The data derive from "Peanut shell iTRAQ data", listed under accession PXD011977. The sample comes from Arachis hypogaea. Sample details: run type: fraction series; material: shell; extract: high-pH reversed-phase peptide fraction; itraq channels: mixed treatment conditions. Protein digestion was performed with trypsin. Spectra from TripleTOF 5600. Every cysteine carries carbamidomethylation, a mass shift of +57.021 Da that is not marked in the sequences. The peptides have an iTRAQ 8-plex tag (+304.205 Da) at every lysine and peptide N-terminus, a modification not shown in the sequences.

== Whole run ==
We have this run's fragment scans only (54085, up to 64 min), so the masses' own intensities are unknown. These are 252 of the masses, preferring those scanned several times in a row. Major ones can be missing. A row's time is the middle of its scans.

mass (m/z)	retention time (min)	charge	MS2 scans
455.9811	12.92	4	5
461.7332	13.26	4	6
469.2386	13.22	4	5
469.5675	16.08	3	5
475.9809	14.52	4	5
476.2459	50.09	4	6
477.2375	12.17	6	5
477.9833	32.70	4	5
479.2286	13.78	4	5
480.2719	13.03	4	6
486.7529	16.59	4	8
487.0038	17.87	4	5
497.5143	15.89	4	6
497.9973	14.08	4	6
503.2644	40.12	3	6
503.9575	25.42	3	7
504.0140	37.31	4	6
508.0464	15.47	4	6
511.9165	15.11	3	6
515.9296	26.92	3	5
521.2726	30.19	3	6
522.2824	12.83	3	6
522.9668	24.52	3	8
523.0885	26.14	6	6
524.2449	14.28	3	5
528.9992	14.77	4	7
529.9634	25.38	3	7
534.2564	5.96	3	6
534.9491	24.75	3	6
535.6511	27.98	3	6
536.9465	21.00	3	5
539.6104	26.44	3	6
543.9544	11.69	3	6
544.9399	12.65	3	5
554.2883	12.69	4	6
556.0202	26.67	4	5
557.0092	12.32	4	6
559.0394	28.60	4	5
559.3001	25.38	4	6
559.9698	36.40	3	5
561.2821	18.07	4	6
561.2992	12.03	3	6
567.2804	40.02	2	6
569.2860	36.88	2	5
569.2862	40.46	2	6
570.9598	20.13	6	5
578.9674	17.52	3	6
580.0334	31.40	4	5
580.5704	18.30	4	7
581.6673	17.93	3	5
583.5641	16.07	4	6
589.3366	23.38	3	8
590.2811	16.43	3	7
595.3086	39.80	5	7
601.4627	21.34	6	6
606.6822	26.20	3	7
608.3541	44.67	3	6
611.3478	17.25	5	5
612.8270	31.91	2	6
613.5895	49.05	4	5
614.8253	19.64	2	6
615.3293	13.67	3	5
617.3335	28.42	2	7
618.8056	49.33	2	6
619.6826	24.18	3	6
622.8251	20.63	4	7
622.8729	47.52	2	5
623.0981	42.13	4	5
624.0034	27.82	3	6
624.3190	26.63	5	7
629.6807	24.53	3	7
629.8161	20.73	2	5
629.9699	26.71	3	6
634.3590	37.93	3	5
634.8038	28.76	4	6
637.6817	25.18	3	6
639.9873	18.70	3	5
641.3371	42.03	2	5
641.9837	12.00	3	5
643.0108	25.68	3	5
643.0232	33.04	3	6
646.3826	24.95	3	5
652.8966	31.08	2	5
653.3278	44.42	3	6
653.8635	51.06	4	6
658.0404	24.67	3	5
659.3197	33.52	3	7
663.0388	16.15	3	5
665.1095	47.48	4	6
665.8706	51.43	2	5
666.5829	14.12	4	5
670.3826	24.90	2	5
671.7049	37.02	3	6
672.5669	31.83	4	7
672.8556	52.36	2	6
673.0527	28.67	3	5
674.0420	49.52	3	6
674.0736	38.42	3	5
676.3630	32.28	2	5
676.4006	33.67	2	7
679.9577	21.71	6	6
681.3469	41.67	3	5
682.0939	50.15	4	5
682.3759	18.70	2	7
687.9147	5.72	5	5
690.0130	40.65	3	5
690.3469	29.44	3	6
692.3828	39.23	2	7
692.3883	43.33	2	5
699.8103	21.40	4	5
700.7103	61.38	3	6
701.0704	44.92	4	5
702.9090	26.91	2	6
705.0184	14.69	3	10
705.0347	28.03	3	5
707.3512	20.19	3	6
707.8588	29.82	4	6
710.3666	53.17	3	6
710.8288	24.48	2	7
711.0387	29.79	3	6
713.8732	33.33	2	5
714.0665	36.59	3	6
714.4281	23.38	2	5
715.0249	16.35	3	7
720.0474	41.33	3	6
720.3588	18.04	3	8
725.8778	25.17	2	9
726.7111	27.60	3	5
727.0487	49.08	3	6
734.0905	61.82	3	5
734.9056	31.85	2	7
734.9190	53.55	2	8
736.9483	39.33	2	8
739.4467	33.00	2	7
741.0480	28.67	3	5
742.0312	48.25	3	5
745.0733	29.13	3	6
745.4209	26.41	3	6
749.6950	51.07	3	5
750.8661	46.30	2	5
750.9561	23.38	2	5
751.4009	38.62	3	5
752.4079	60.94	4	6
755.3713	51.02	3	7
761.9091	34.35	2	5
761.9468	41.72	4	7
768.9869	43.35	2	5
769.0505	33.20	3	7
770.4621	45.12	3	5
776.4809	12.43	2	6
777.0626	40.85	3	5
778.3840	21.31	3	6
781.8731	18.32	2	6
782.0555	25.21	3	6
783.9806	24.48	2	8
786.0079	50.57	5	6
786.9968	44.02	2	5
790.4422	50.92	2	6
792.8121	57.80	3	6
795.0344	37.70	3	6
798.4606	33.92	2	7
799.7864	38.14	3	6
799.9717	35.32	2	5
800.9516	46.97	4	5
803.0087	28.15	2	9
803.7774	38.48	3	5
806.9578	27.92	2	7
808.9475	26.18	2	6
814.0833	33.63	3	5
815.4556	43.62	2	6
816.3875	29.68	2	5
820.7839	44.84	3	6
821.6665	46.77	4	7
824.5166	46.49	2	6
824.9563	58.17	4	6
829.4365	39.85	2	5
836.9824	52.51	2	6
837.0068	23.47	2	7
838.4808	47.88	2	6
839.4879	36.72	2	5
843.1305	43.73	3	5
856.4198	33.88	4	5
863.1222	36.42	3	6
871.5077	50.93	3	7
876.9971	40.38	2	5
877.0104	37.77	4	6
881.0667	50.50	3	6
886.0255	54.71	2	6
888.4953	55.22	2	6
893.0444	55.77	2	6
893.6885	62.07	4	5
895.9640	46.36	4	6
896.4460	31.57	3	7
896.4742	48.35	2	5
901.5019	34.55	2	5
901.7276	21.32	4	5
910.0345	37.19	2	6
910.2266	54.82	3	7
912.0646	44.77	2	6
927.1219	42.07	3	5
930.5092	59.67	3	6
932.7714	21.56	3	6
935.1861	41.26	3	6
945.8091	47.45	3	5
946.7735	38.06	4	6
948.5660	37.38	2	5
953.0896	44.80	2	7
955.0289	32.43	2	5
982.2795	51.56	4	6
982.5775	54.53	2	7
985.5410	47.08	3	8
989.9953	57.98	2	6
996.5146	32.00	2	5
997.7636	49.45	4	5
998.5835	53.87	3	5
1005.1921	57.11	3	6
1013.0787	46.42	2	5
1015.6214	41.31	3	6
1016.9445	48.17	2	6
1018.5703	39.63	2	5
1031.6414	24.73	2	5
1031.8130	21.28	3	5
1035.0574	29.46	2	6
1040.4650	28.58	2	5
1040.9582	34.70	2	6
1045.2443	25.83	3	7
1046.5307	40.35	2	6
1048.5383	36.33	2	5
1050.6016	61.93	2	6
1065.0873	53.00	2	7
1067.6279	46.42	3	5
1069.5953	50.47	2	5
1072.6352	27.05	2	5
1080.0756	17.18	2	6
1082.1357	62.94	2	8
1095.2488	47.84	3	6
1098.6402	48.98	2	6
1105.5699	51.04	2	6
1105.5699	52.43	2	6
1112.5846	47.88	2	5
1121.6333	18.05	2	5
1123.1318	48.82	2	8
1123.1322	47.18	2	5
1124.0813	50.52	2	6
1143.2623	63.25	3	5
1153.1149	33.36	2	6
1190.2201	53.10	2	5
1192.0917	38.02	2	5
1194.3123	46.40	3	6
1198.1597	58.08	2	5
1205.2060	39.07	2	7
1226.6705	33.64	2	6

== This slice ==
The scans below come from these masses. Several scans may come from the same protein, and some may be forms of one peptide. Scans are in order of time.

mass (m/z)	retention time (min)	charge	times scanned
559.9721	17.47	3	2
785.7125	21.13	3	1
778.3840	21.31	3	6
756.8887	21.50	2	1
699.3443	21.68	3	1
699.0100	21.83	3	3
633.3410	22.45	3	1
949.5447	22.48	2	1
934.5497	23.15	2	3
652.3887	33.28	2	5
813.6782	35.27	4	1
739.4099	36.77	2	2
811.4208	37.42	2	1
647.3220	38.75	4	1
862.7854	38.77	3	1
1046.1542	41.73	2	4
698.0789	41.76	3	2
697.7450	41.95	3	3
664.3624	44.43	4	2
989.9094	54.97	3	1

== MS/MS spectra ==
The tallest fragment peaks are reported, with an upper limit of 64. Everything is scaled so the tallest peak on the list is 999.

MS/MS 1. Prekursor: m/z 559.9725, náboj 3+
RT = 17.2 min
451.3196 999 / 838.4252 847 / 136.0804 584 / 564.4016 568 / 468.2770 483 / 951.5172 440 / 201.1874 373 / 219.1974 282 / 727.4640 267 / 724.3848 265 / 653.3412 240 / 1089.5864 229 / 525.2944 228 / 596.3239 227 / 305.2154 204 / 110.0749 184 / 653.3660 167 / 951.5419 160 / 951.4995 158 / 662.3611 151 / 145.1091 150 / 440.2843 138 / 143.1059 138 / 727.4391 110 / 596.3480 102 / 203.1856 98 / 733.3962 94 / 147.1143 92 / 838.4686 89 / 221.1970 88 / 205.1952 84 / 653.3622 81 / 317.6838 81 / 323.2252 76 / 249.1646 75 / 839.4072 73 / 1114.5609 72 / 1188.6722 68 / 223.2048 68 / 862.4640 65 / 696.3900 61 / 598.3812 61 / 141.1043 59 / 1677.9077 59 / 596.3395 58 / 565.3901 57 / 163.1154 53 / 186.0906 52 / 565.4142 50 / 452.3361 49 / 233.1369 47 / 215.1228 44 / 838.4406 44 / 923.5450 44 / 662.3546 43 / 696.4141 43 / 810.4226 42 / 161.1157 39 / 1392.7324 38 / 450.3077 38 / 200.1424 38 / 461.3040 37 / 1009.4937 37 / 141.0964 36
Explained peaks: {"451.3196": "y1+", "598.3812": "y2+", "468.2770": "b1+", "525.2944": "b2+", "662.3546": "b3+", "733.3962": "b4+", "1009.4937": "b6+", "862.4640": "b5-H2O+", "440.2843": "a1+", "1677.9077": "parent+"}
Matches: {"YGHAFEAFK": "almost certain, 99%"}
Protein: S1 motif domain-containing protein (Ahy_A10g049933, A0A445B891)

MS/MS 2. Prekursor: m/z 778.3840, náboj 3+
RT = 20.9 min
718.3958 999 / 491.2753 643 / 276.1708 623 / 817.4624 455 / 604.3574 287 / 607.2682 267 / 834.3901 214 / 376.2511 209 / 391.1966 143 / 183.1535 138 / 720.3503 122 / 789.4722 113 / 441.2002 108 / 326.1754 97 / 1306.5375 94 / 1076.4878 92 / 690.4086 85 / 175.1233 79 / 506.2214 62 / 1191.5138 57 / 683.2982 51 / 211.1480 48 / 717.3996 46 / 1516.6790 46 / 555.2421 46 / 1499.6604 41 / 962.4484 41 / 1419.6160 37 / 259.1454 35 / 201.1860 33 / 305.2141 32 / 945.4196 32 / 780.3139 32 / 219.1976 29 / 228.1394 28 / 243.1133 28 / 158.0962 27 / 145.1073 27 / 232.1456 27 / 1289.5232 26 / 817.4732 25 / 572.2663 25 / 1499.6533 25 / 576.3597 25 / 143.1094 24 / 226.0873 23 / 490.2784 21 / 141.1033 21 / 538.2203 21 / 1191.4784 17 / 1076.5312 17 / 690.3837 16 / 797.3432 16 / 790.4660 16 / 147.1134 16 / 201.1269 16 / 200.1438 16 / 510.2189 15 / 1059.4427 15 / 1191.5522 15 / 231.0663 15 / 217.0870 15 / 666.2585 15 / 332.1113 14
Explained peaks: {"276.1708": "y2+", "391.1966": "y3+", "506.2214": "y4+", "607.2682": "y5+", "720.3503": "y6+", "834.3901": "y7+", "962.4484": "y8+", "1076.4878": "y9+", "1191.5138": "y10+", "1306.5375": "y11+", "1419.6160": "y12+", "1516.6790": "y13+", "376.2511": "b1+", "491.2753": "b2+", "604.3574": "b3+", "718.3958": "b4+", "817.4732": "b5+", "945.4196": "y8-NH3+", "1289.5232": "y11-NH3+", "1499.6604": "y13-NH3+", "576.3597": "a3+", "690.4086": "a4+", "789.4722": "a5+", "555.2421": "int(PLDDN)", "683.2982": "int(PLDDNQ)"}
Matches: {"ADLNVPLDDNQNITDDTR": "almost certain, 99%"}
Protein: Phosphoglycerate kinase (Ahy_B08g090730, A0A444Y0K3)

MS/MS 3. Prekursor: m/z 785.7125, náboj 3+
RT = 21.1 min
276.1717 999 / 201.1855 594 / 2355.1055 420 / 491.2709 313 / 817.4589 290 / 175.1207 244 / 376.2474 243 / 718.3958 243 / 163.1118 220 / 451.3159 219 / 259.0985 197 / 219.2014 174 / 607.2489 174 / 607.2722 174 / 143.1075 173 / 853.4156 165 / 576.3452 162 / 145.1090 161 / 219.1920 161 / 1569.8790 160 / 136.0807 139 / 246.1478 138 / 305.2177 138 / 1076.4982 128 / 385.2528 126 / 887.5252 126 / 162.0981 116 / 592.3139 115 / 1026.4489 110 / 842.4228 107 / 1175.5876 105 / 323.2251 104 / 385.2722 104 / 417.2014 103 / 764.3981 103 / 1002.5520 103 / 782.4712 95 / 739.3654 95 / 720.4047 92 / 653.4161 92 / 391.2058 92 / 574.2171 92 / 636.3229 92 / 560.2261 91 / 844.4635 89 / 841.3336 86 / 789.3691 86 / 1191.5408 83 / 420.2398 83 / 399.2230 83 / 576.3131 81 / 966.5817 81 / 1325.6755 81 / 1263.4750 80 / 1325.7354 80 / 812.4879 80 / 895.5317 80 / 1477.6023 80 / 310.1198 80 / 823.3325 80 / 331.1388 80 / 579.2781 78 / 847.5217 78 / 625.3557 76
Relative to scan 2, the neutral mass is about 21.99 Da heavier. The peaks in common include scan 2's b1+, b2+, b4+, b5+, y2+, y5+ and y9+.
Explained peaks: {"175.1207": "y1+", "276.1717": "y2+", "607.2722": "y5+", "1076.4982": "y9+", "607.2489": "y10++", "376.2474": "b1+", "491.2709": "b2+", "718.3958": "b4+", "817.4589": "b5+", "2355.1055": "parent+"}
Matches: {"ADLNVPLDDNQNITDDTR with a sodium ion in place of a proton (+21.982 Da) (unlocalised)": "highly likely, 90%"}
Protein: Phosphoglycerate kinase (Ahy_B08g090730, A0A444Y0K3)

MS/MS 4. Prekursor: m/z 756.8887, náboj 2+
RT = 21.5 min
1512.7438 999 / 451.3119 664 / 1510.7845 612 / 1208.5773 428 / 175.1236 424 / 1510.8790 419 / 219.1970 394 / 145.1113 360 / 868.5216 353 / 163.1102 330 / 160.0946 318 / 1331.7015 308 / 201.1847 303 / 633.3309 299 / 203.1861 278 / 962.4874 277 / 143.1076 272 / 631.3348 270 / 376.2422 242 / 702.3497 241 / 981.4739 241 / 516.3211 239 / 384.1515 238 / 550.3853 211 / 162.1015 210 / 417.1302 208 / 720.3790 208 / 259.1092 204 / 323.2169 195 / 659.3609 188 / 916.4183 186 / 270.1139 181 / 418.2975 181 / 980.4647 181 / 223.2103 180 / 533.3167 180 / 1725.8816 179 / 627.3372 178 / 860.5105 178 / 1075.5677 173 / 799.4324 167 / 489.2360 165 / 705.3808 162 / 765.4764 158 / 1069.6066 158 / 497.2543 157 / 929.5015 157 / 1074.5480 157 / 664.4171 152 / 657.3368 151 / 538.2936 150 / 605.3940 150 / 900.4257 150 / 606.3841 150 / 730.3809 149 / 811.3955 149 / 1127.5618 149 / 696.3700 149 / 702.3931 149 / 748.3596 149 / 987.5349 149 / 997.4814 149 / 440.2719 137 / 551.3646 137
Explained peaks: {"516.3211": "y4+", "631.3348": "y5+", "980.4647": "y8+", "418.2975": "b1+", "533.3167": "b2+", "997.4814": "b6+"}
Matches: {"IDYN(deam)ADVLER": "less likely, 35%"}
Protein: AB hydrolase-1 domain-containing protein (Ahy_B01g056895, A0A445AZS7), if the peptide is right

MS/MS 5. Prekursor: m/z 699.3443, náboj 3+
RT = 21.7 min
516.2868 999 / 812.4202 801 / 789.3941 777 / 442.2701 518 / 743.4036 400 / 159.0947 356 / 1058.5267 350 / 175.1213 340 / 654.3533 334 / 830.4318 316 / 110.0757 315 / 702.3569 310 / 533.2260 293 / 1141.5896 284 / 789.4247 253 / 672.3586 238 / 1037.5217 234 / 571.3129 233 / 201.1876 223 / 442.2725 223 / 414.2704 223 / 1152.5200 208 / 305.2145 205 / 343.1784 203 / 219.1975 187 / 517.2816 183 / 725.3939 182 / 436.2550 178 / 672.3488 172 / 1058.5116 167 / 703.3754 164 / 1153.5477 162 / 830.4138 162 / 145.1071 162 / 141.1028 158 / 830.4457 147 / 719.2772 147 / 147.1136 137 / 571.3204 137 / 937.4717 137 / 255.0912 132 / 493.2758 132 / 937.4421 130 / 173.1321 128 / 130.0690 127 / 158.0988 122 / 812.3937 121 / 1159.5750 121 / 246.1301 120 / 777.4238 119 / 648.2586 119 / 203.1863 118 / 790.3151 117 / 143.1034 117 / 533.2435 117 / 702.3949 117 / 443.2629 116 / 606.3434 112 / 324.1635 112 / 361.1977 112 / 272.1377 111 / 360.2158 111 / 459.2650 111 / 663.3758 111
Explained peaks: {"175.1213": "y1+", "459.2650": "y4+", "516.2868": "y5+", "702.3569": "y6+", "789.3941": "y7+", "1037.5217": "y9+", "442.2725": "b1+", "571.3129": "b2+", "672.3586": "b3+", "743.4036": "b4+", "830.4318": "b5+", "1058.5267": "b7+", "1159.5750": "b8+", "272.1377": "y2-NH3+", "343.1784": "y3-NH3+", "654.3533": "b3-H2O+", "725.3939": "b4-H2O+", "812.4202": "b5-H2O+", "1141.5896": "b8-H2O+", "414.2704": "a1+", "159.0947": "imm W"}
Matches: {"HETASIDTFSWGVANR isolated at M+1": "highly likely, 85%"}
Protein: Glutamine synthetase (Ahy_A04g021317, A0A445DJX1)

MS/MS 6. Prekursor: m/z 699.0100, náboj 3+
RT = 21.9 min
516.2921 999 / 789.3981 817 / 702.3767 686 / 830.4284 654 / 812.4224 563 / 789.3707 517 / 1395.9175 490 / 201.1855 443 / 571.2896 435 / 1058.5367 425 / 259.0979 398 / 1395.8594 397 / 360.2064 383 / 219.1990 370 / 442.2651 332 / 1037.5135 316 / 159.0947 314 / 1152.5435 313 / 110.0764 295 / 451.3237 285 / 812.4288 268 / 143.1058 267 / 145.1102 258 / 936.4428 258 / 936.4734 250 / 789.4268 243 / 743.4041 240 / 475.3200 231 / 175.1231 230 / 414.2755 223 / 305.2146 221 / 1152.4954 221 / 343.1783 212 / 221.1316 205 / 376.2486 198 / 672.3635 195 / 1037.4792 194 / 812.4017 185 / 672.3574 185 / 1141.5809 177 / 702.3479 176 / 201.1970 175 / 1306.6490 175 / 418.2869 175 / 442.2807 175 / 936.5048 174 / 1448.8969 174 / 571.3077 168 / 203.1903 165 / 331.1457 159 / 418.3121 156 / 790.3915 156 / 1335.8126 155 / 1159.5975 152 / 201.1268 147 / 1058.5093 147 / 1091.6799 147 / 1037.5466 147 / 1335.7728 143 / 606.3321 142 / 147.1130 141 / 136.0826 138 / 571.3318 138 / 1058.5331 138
Explained peaks: {"516.2921": "y5+", "702.3767": "y6+", "789.3981": "y7+", "936.4734": "y8+", "1037.5135": "y9+", "1152.5435": "y10+", "442.2651": "b1+", "571.3077": "b2+", "672.3635": "b3+", "743.4041": "b4+", "830.4284": "b5+", "1058.5367": "b7+", "1159.5975": "b8+", "1306.6490": "b9+", "790.3915": "b11++", "343.1783": "y3-NH3+", "812.4224": "b5-H2O+", "1141.5809": "b8-H2O+", "571.2896": "b8-H2O++", "414.2755": "a1+", "159.0947": "imm W", "305.2146": "intact tag"}
Matches: {"HETASIDTFSWGVANR": "almost certain, 99%"}
Protein: Glutamine synthetase (Ahy_A04g021317, A0A445DJX1)

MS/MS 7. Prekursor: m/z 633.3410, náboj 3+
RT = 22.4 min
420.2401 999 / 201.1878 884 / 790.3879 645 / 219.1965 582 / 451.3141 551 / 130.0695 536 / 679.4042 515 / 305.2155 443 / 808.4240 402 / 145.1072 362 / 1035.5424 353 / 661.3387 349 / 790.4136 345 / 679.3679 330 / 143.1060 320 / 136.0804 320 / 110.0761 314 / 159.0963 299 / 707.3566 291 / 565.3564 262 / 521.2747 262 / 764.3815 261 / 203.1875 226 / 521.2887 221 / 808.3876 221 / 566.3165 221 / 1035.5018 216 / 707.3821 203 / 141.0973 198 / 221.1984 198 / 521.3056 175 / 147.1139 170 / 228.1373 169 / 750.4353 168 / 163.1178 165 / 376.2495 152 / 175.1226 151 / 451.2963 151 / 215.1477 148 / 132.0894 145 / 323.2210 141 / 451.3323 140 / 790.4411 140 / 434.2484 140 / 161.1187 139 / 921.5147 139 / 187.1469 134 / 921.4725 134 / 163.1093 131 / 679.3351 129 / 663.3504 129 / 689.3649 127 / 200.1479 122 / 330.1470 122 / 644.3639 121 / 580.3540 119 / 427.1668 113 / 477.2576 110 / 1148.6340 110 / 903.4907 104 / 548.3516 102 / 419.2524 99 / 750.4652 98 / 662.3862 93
Explained peaks: {"451.3141": "y1+", "565.3564": "y2+", "679.4042": "y3+", "750.4353": "y4+", "420.2401": "b1+", "521.2887": "b2+", "707.3566": "b3+", "808.4240": "b4+", "921.5147": "b5+", "1035.5424": "b6+", "1148.6340": "b7+", "662.3862": "y3-NH3+", "689.3649": "b3-H2O+", "790.4136": "b4-H2O+", "903.4907": "b5-H2O+", "679.3679": "a3+", "305.2155": "intact tag"}
Matches: {"DTWTINLANNK": "almost certain, 99%"}
Protein: Leucine-rich repeat-containing N-terminal plant-type domain-containing protein (Ahy_B03g062142, A0A444ZT36)

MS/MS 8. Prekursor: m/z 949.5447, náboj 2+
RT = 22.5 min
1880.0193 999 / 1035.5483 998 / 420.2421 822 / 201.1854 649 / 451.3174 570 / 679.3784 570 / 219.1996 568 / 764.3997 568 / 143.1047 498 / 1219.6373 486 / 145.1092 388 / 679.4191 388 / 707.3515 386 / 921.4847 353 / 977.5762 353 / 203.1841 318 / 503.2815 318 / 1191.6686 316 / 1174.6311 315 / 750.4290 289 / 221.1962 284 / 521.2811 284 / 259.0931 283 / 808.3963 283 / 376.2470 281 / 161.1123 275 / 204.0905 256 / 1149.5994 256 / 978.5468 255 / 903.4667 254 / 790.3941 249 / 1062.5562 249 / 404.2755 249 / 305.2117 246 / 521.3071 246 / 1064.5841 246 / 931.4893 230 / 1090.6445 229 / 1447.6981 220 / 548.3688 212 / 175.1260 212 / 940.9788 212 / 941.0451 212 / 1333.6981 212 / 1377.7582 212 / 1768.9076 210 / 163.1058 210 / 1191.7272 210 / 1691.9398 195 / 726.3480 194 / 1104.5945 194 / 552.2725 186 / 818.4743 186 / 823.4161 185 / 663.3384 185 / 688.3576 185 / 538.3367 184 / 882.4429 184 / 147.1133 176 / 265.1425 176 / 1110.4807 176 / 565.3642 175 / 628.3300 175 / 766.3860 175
The same neutral mass as scan 7, in a different charge state and at about the same time. Shared peaks include scan 7's b1+, b2+, b3+, b6+, y1+, y2+ and y4+.
Explained peaks: {"451.3174": "y1+", "565.3642": "y2+", "750.4290": "y4+", "977.5762": "y6+", "1090.6445": "y7+", "1377.7582": "y9+", "420.2421": "b1+", "521.2811": "b2+", "707.3515": "b3+", "808.3963": "b4+", "921.4847": "b5+", "1035.5483": "b6+", "1219.6373": "b8+", "1333.6981": "b9+", "503.2815": "b2-H2O+", "790.3941": "b4-H2O+", "903.4667": "b5-H2O+", "679.3784": "a3+", "1191.6686": "a8+", "305.2117": "intact tag"}
Matches: {"DTWTINLANNK": "almost certain, 99%"}
Protein: Leucine-rich repeat-containing N-terminal plant-type domain-containing protein (Ahy_B03g062142, A0A444ZT36)

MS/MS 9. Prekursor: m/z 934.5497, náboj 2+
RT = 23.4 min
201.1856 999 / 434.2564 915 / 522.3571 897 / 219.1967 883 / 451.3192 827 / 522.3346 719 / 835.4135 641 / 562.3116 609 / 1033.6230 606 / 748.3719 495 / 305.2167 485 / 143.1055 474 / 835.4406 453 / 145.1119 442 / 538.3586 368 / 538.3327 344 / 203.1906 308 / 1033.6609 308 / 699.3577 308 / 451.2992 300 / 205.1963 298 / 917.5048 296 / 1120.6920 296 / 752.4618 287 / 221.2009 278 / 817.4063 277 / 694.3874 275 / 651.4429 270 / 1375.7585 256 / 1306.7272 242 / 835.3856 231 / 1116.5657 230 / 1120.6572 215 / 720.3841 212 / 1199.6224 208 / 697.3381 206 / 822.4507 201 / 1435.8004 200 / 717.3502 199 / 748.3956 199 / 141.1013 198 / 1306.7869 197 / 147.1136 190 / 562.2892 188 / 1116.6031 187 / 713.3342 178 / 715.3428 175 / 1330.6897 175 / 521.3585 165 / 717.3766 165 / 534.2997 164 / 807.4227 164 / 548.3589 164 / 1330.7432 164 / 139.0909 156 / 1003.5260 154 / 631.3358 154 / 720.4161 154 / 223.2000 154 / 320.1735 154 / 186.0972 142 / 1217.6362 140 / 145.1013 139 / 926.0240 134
Explained peaks: {"451.3192": "y1+", "538.3586": "y2+", "651.4429": "y3+", "1033.6609": "y7+", "1120.6920": "y8+", "1306.7869": "y9+", "434.2564": "b1+", "562.3116": "b2+", "748.3956": "b3+", "835.4135": "b4+", "1003.5260": "b6+", "1116.6031": "b7+", "1217.6362": "b8+", "1330.7432": "b9+", "817.4063": "b4-H2O+", "1199.6224": "b8-H2O+", "720.3841": "a3+", "926.0240": "parent-NH3++"}
Matches: {"EQWSPALTISK": "almost certain, 99%"}
Protein: UBC core domain-containing protein (Ahy_B01g051582, A0A445AMH7)

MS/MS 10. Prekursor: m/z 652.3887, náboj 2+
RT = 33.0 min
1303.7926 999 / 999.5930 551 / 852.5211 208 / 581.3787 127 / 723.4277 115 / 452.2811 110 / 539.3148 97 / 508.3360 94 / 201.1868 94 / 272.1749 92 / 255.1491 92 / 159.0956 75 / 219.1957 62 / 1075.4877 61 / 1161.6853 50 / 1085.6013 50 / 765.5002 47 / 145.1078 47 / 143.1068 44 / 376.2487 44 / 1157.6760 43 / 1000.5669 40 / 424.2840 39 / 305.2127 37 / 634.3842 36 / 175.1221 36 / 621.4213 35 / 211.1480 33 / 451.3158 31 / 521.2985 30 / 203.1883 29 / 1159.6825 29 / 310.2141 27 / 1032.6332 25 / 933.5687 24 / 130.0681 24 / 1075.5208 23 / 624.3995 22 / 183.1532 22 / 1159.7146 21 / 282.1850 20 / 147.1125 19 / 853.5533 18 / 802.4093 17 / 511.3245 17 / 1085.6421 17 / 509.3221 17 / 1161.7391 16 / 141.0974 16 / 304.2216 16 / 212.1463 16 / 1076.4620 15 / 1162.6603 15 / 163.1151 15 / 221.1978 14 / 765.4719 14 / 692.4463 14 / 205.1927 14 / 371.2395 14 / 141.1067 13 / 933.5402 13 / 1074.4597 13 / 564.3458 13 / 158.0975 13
Explained peaks: {"175.1221": "y1+", "272.1749": "y2+", "371.2395": "y3+", "581.3787": "y5+", "765.5002": "y7+", "852.5211": "y8+", "452.2811": "b1+", "539.3148": "b2+", "723.4277": "b4+", "933.5687": "b6+", "1032.6332": "b7+", "255.1491": "y2-NH3+", "564.3458": "y5-NH3+", "521.2985": "b2-H2O+", "634.3842": "b3-H2O+", "424.2840": "a1+", "511.3245": "a2+", "624.3995": "a3+", "310.2141": "int(PLV)", "305.2127": "intact tag"}
Matches: {"FSLAPLVPR": "almost certain, 99%"}
Protein: Phosphoglycerate kinase (Ahy_B08g090730, A0A444Y0K3)

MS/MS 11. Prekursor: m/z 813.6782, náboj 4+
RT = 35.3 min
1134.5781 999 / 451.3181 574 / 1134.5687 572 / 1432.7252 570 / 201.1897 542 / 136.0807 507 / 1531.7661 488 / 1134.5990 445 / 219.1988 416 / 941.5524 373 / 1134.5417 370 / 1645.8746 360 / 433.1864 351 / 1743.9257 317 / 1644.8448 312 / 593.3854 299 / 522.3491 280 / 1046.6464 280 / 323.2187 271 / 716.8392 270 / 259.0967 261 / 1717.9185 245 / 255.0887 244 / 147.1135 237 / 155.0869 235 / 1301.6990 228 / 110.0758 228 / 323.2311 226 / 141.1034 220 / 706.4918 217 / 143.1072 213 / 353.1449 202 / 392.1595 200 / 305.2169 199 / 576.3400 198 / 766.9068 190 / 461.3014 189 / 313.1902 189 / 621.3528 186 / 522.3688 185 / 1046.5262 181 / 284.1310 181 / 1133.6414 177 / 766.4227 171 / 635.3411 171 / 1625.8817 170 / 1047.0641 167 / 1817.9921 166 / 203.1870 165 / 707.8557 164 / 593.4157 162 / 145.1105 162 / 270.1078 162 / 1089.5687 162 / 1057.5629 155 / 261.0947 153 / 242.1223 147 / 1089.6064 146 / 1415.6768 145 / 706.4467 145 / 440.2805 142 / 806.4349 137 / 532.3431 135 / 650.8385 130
Explained peaks: {"451.3181": "y1+", "522.3491": "y2+", "593.3854": "y3+", "1046.6464": "y8+", "1134.5781": "b8+", "1432.7252": "b11+", "1531.7661": "b12+", "1644.8448": "b13+", "1743.9257": "b14+", "650.8385": "b10-H2O++", "1415.6768": "b11-NH3+", "707.8557": "b11-H2O++"}
Matches: {"RFEGGPADPSNVLVFEDAPSGVLAAK": "highly likely, 90%"}
Protein: glycerol-1-phosphatase (Ahy_B01g055084, A0A445AV48)

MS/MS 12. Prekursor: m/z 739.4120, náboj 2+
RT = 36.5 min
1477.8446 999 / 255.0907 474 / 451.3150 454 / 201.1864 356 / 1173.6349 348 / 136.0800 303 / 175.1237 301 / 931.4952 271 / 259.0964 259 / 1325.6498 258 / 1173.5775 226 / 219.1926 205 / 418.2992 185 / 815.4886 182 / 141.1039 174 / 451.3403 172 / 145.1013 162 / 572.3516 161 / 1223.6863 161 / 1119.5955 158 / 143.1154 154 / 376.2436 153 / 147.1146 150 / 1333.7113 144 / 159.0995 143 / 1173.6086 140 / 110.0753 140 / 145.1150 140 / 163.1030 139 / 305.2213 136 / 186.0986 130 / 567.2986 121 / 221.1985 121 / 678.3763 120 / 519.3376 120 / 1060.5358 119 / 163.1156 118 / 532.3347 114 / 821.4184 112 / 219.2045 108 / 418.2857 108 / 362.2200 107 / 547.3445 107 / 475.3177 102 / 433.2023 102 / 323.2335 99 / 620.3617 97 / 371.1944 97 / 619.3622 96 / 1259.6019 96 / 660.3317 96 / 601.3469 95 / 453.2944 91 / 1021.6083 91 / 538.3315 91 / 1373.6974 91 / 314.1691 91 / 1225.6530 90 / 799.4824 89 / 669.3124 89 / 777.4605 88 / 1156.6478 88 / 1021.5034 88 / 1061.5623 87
Explained peaks: {"572.3516": "y5+", "931.4952": "y8+", "1060.5358": "y9+", "418.2992": "b1+", "547.3445": "b2+", "678.3763": "b3+", "777.4605": "b4+", "1119.5955": "b7+", "1173.6086": "b8-NH3+", "519.3376": "a2+"}
Matches: {"LEMVENVALR": "about even, 45%", "LEMVENVAIR": "about even, 45%"}
Leucine and isoleucine cannot be told apart here.
Protein: Dipeptide epimerase (Ahy_B03g061924, A0A444ZSH0)

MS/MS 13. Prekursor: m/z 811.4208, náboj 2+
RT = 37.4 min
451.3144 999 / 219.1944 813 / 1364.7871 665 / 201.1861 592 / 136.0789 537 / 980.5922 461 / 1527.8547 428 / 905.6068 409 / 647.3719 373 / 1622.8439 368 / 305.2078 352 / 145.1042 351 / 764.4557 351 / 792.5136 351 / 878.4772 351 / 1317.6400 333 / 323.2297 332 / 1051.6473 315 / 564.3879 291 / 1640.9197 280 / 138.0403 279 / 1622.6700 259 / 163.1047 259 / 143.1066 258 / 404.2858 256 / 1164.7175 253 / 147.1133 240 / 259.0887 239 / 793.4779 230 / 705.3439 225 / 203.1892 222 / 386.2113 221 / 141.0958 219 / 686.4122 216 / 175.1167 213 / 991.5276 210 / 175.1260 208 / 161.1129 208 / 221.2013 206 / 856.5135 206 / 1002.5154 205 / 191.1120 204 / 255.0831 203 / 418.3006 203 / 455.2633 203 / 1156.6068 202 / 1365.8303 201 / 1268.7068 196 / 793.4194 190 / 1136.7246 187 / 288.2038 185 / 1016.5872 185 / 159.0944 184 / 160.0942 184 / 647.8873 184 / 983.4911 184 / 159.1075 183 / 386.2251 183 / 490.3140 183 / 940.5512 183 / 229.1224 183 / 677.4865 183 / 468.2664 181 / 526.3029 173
Explained peaks: nothing assigned
Matches: unknown

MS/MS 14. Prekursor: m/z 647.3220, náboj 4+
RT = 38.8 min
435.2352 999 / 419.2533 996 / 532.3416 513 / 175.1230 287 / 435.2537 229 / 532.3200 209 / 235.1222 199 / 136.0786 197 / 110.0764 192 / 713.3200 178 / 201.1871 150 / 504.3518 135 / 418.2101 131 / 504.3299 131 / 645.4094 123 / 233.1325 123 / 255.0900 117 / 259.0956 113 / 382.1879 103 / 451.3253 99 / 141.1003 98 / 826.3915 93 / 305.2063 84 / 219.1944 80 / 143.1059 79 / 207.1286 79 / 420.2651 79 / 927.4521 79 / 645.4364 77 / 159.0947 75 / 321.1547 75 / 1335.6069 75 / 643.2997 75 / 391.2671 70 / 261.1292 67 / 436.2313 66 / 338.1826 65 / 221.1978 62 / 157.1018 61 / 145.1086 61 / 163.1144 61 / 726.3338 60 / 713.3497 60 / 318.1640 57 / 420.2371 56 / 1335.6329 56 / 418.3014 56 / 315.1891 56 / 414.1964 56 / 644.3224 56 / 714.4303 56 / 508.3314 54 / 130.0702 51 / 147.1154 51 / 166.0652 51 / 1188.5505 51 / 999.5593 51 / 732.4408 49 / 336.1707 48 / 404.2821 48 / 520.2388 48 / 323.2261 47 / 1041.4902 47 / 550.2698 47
Explained peaks: {"338.1826": "y2+", "435.2352": "y3+", "550.2698": "y4+", "713.3200": "y5+", "927.4521": "y7+", "1041.4902": "y8+", "1188.5505": "y9+", "1335.6329": "y10+", "419.2533": "b1+", "532.3416": "b2+", "645.4364": "b3+", "321.1547": "y2-NH3+", "418.2101": "y3-NH3+", "999.5593": "b7-H2O+", "391.2671": "a1+", "504.3518": "a2+", "382.1879": "int(PHF)", "643.2997": "int(PHFFN)", "136.0786": "imm Y"}
Matches: {"NLLSPSTPHFFNTLYDPYR": "almost certain, 99%"}
Protein: UDP-arabinopyranose mutase (Ahy_A05g024137, A0A445D5H5)

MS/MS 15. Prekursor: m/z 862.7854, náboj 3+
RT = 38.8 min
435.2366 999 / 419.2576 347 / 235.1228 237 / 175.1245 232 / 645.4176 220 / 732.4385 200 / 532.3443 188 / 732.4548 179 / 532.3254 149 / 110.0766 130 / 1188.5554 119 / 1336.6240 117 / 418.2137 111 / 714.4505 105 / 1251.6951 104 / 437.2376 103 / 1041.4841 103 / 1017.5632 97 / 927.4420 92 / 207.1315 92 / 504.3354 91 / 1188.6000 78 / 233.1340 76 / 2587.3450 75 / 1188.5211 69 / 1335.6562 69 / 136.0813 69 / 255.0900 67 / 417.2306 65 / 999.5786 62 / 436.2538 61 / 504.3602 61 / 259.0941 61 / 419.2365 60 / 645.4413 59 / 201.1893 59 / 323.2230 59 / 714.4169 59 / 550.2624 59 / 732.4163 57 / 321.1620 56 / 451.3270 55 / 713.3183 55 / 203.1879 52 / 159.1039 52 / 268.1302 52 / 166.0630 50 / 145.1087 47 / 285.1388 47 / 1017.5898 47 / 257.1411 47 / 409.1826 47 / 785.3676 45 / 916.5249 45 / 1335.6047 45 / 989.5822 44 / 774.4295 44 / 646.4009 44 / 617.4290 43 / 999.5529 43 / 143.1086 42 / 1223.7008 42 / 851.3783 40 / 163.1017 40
The same neutral mass as scan 14, at another charge and at about the same time. Recurring here: that scan's b2+, y3+, y4+, y5+, y7+, y8+, y9+ and y10+.
Explained peaks: {"435.2366": "y3+", "550.2624": "y4+", "713.3183": "y5+", "927.4420": "y7+", "1041.4841": "y8+", "1188.5554": "y9+", "1335.6562": "y10+", "785.3676": "y12++", "419.2576": "b1+", "532.3443": "b2+", "645.4176": "b3+", "732.4548": "b4+", "916.5249": "b6+", "1017.5898": "b7+", "1251.6951": "b9+", "321.1620": "y2-NH3+", "418.2137": "y3-NH3+", "714.4505": "b4-H2O+", "999.5786": "b7-H2O+", "504.3354": "a2+", "617.4290": "a3+", "1223.7008": "a9+", "409.1826": "int(FFN)"}
Matches: {"NLLSPSTPHFFNTLYDPYR": "almost certain, 99%"}
Protein: UDP-arabinopyranose mutase (Ahy_A05g024137, A0A445D5H5)

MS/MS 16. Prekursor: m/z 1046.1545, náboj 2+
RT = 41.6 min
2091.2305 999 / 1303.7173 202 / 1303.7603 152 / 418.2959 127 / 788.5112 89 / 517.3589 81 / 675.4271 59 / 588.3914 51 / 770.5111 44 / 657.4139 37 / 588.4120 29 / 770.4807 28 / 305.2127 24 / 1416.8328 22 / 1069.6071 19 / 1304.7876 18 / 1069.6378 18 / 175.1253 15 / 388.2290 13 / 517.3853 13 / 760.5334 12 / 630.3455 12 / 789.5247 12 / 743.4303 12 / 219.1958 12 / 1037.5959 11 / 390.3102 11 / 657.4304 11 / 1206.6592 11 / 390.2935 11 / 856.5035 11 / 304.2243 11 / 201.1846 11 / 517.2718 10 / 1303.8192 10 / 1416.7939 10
Explained peaks: {"388.2290": "y3+", "517.2718": "y4+", "630.3455": "y5+", "743.4303": "y6+", "1069.6378": "y10+", "1303.7603": "y12+", "1416.8328": "y13+", "418.2959": "b1+", "517.3589": "b2+", "588.4120": "b3+", "675.4271": "b4+", "788.5112": "b5+", "657.4304": "b4-H2O+", "770.5111": "b5-H2O+", "305.2127": "intact tag"}
Matches: {"LVASLPHGGVLLLENVR": "almost certain, 99%"}
Protein: Phosphoglycerate kinase (Ahy_B08g090730, A0A444Y0K3)

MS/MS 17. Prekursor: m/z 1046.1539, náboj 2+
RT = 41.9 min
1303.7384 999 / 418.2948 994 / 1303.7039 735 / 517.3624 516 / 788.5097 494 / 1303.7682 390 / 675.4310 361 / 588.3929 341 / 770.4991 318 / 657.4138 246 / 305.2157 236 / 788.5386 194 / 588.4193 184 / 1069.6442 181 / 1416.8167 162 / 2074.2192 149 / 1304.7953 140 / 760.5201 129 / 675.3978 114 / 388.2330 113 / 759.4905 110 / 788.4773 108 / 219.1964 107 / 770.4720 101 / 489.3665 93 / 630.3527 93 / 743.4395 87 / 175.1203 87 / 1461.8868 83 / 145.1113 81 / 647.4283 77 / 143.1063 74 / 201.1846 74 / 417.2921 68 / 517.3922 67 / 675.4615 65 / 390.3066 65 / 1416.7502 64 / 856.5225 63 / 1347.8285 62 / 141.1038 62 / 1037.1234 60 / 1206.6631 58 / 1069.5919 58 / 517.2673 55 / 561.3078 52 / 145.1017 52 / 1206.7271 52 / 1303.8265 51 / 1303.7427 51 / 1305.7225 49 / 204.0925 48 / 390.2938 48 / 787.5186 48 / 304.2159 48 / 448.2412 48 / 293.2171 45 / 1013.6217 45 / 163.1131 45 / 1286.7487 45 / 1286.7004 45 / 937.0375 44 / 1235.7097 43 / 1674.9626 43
Same precursor as scan 16 and at about the same time. Shared peaks include scan 16's b5+, y3+, y4+, y5+, y6+, y10+, y12+ and y13+.
Explained peaks: {"175.1203": "y1+", "388.2330": "y3+", "517.2673": "y4+", "630.3527": "y5+", "743.4395": "y6+", "856.5225": "y7+", "1069.6442": "y10+", "1303.7427": "y12+", "1416.8167": "y13+", "418.2948": "b1+", "517.3624": "b2+", "588.3929": "b3+", "675.4310": "b4+", "788.5097": "b5+", "1461.8868": "b12+", "1286.7004": "y12-NH3+", "657.4138": "b4-H2O+", "770.4991": "b5-H2O+", "390.3066": "a1+", "489.3665": "a2+", "760.5201": "a5+", "1037.1234": "parent-H2O++", "561.3078": "int(PHGGVL)"}
Matches: {"LVASLPHGGVLLLENVR": "almost certain, 99%"}
Protein: Phosphoglycerate kinase (Ahy_B08g090730, A0A444Y0K3)

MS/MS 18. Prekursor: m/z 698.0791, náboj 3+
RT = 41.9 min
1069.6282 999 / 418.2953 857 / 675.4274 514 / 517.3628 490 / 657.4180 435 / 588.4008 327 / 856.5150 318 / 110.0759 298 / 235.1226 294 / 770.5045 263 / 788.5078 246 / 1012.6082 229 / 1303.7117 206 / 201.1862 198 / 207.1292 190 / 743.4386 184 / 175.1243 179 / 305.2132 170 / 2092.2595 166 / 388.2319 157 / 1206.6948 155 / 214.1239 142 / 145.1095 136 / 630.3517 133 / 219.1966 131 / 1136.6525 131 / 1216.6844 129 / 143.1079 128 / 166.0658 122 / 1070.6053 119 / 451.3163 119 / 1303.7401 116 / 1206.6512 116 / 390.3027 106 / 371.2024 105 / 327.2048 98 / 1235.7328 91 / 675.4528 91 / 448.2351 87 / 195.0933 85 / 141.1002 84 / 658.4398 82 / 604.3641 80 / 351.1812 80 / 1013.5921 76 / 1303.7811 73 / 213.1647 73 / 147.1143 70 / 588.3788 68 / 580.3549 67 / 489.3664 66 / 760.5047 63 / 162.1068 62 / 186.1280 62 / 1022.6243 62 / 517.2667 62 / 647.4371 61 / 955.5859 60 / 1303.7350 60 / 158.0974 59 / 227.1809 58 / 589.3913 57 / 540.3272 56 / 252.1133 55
Explained peaks: {"388.2319": "y3+", "517.2667": "y4+", "630.3517": "y5+", "743.4386": "y6+", "856.5150": "y7+", "955.5859": "y8+", "1012.6082": "y9+", "1069.6282": "y10+", "1206.6948": "y11+", "1303.7401": "y12+", "418.2953": "b1+", "517.3628": "b2+", "588.4008": "b3+", "675.4274": "b4+", "788.5078": "b5+", "1022.6243": "b7+", "540.3272": "b8++", "1136.6525": "b9+", "1235.7328": "b10+", "371.2024": "y3-NH3+", "657.4180": "b4-H2O+", "770.5045": "b5-H2O+", "390.3027": "a1+", "489.3664": "a2+", "647.4371": "a4+", "305.2132": "intact tag"}
Matches: {"LVASLPHGGVLLLENVR isolated at M+1": "highly likely, 90%"}
Protein: Phosphoglycerate kinase (Ahy_B08g090730, A0A444Y0K3)

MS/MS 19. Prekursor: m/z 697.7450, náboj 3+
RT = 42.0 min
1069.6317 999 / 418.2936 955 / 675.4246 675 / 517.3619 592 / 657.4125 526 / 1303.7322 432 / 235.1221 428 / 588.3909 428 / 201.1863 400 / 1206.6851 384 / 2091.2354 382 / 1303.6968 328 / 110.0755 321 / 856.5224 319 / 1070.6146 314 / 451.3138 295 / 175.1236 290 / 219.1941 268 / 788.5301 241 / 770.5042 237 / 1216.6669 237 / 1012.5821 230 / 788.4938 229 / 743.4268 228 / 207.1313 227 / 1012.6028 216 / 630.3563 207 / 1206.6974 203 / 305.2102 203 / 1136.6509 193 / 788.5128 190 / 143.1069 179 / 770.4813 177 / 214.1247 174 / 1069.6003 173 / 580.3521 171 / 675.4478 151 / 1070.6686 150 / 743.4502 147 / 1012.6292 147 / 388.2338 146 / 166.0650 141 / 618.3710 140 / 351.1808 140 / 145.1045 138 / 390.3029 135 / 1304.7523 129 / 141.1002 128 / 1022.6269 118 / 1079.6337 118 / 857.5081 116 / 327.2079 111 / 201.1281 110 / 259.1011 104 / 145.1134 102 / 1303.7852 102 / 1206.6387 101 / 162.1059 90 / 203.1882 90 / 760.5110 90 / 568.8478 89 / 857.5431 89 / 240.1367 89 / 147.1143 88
Same neutral mass as scan 17, at another charge and at about the same time. Recurring here: that scan's b4+, b5+, y3+, y5+, y6+, y7+, y10+ and y12+.
Explained peaks: {"388.2338": "y3+", "630.3563": "y5+", "743.4502": "y6+", "856.5224": "y7+", "1012.6028": "y9+", "1069.6317": "y10+", "1206.6974": "y11+", "1303.7322": "y12+", "418.2936": "b1+", "517.3619": "b2+", "588.3909": "b3+", "675.4246": "b4+", "788.5128": "b5+", "1022.6269": "b7+", "1079.6337": "b8+", "1136.6509": "b9+", "568.8478": "b9++", "618.3710": "b10++", "743.4268": "y14-H2O++", "657.4125": "b4-H2O+", "770.5042": "b5-H2O+", "390.3029": "a1+", "2091.2354": "parent+", "305.2102": "intact tag"}
Matches: {"LVASLPHGGVLLLENVR": "almost certain, 99%"}
Protein: Phosphoglycerate kinase (Ahy_B08g090730, A0A444Y0K3)

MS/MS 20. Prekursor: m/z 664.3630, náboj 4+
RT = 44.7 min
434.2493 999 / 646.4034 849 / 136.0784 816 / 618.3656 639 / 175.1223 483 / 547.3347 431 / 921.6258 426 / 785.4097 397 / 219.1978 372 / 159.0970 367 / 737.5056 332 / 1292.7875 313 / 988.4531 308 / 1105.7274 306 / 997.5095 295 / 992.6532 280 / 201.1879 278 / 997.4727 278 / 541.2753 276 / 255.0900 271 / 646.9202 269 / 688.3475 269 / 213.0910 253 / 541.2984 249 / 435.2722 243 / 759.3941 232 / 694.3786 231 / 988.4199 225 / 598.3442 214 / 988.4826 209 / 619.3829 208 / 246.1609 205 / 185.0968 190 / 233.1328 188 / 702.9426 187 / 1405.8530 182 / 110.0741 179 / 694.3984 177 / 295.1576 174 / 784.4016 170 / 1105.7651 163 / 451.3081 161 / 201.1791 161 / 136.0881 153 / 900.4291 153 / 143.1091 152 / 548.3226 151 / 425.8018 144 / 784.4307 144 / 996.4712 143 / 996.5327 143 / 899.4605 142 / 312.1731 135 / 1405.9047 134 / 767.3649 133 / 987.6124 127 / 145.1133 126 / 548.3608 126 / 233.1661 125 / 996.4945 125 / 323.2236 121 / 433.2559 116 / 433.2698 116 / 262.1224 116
Explained peaks: {"175.1223": "y1+", "312.1731": "y2+", "541.2753": "y5+", "688.3475": "y6+", "759.3941": "y7+", "988.4531": "y9+", "737.5056": "b1+", "425.8018": "b2++", "921.6258": "b3+", "992.6532": "b4+", "1105.7651": "b5+", "646.4034": "b7++", "702.9426": "b8++", "110.0741": "imm H", "136.0784": "imm Y"}
Matches: {"KLAALADLYVNDAFGTAHR": "almost certain, 99%"}
Protein: Phosphoglycerate kinase (Ahy_B08g090730, A0A444Y0K3)

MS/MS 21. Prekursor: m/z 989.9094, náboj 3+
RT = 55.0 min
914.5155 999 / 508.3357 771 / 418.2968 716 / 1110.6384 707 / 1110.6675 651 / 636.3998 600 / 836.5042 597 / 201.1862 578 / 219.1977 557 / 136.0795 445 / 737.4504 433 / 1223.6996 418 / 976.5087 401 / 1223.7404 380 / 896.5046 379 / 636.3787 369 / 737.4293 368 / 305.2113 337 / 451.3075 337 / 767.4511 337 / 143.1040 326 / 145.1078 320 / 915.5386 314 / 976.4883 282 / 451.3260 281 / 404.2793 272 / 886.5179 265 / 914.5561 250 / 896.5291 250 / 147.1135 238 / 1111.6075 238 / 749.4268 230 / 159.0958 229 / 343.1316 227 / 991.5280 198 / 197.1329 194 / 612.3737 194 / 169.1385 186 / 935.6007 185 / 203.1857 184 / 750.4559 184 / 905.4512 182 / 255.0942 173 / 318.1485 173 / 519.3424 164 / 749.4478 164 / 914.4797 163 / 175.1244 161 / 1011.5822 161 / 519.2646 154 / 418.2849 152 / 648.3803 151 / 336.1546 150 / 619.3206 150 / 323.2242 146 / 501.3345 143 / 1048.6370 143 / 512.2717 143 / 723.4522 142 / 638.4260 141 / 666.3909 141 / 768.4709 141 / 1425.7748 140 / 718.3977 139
Explained peaks: {"451.3260": "y1+", "508.3357": "y2+", "636.3998": "y4+", "737.4504": "y5+", "836.5042": "y6+", "935.6007": "y7+", "418.2968": "b1+", "519.3424": "b2+", "767.4511": "b4+", "914.5155": "b5+", "1011.5822": "b6+", "1110.6384": "b7+", "1223.7404": "b8+", "501.3345": "b2-H2O+", "749.4478": "b4-H2O+", "896.5291": "b5-H2O+", "638.4260": "a3+", "336.1546": "int(AYT)", "305.2113": "intact tag", "750.4559": "b4-H2O+ isotope"}
Matches: {"ITFTFPVINSSAYTALVVTGAGK isolated at M+2": "more likely than not, 80%", "ITFTFPVIN(deam)SSAYTALVVTGAGK isolated at M+1": "less likely, 15%"}
The 1 Da shift has two readings: isotope or deamidation.
Protein: Probable 6-phosphogluconolactonase (Ahy_B09g098674, A0A444XRV6)

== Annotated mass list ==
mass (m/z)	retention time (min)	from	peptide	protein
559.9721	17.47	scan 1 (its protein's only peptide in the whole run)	YGHAFEAFK	S1 motif domain-containing protein (A0A445B891) (rests on one peptide)
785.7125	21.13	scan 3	ADLNVPLDDNQNITDDTR, carrying a sodium ion in place of a proton (+21.982 Da) at an undetermined site	Phosphoglycerate kinase (A0A444Y0K3)
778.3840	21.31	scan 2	ADLNVPLDDNQNITDDTR	Phosphoglycerate kinase (A0A444Y0K3)
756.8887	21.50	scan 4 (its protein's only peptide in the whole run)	IDYN(deam)ADVLER (only a guess)	AB hydrolase-1 domain-containing protein (A0A445AZS7), if the peptide is right (rests on one peptide)
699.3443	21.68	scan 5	HETASIDTFSWGVANR isolated at M+1	Glutamine synthetase (A0A445DJX1)
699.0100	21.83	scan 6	HETASIDTFSWGVANR	Glutamine synthetase (A0A445DJX1)
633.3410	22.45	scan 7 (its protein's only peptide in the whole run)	DTWTINLANNK	Leucine-rich repeat-containing N-terminal plant-type domain-containing protein (A0A444ZT36) (rests on one peptide)
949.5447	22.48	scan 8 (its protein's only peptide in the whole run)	DTWTINLANNK	Leucine-rich repeat-containing N-terminal plant-type domain-containing protein (A0A444ZT36) (rests on one peptide)
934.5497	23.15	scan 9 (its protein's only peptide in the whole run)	EQWSPALTISK	UBC core domain-containing protein (A0A445AMH7) (rests on one peptide)
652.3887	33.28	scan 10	FSLAPLVPR	Phosphoglycerate kinase (A0A444Y0K3)
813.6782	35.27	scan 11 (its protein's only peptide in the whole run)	RFEGGPADPSNVLVFEDAPSGVLAAK	glycerol-1-phosphatase (A0A445AV48) (rests on one peptide)
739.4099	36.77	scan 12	LEMVENVALR (I or L uncertain)	Dipeptide epimerase (A0A444ZSH0)
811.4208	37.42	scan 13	unknown	-
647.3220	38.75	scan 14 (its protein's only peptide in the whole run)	NLLSPSTPHFFNTLYDPYR	UDP-arabinopyranose mutase (A0A445D5H5) (rests on one peptide)
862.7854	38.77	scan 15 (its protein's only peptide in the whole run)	NLLSPSTPHFFNTLYDPYR	UDP-arabinopyranose mutase (A0A445D5H5) (rests on one peptide)
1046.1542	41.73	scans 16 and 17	LVASLPHGGVLLLENVR	Phosphoglycerate kinase (A0A444Y0K3)
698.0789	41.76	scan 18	LVASLPHGGVLLLENVR isolated at M+1	Phosphoglycerate kinase (A0A444Y0K3)
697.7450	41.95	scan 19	LVASLPHGGVLLLENVR	Phosphoglycerate kinase (A0A444Y0K3)
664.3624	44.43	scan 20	KLAALADLYVNDAFGTAHR	Phosphoglycerate kinase (A0A444Y0K3)
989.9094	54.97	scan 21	ITFTFPVINSSAYTALVVTGAGK isolated at M+2 (uncertain)	Probable 6-phosphogluconolactonase (A0A444XRV6)

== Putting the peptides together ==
- Scans 2, 3, 10, 16, 17, 18, 19 and 20: 4 peptides of Phosphoglycerate kinase (Ahy_B08g090730, A0A444Y0K3). These scans cover residues 106-123, 157-165, 188-204 and 219-237 of its 488 residues.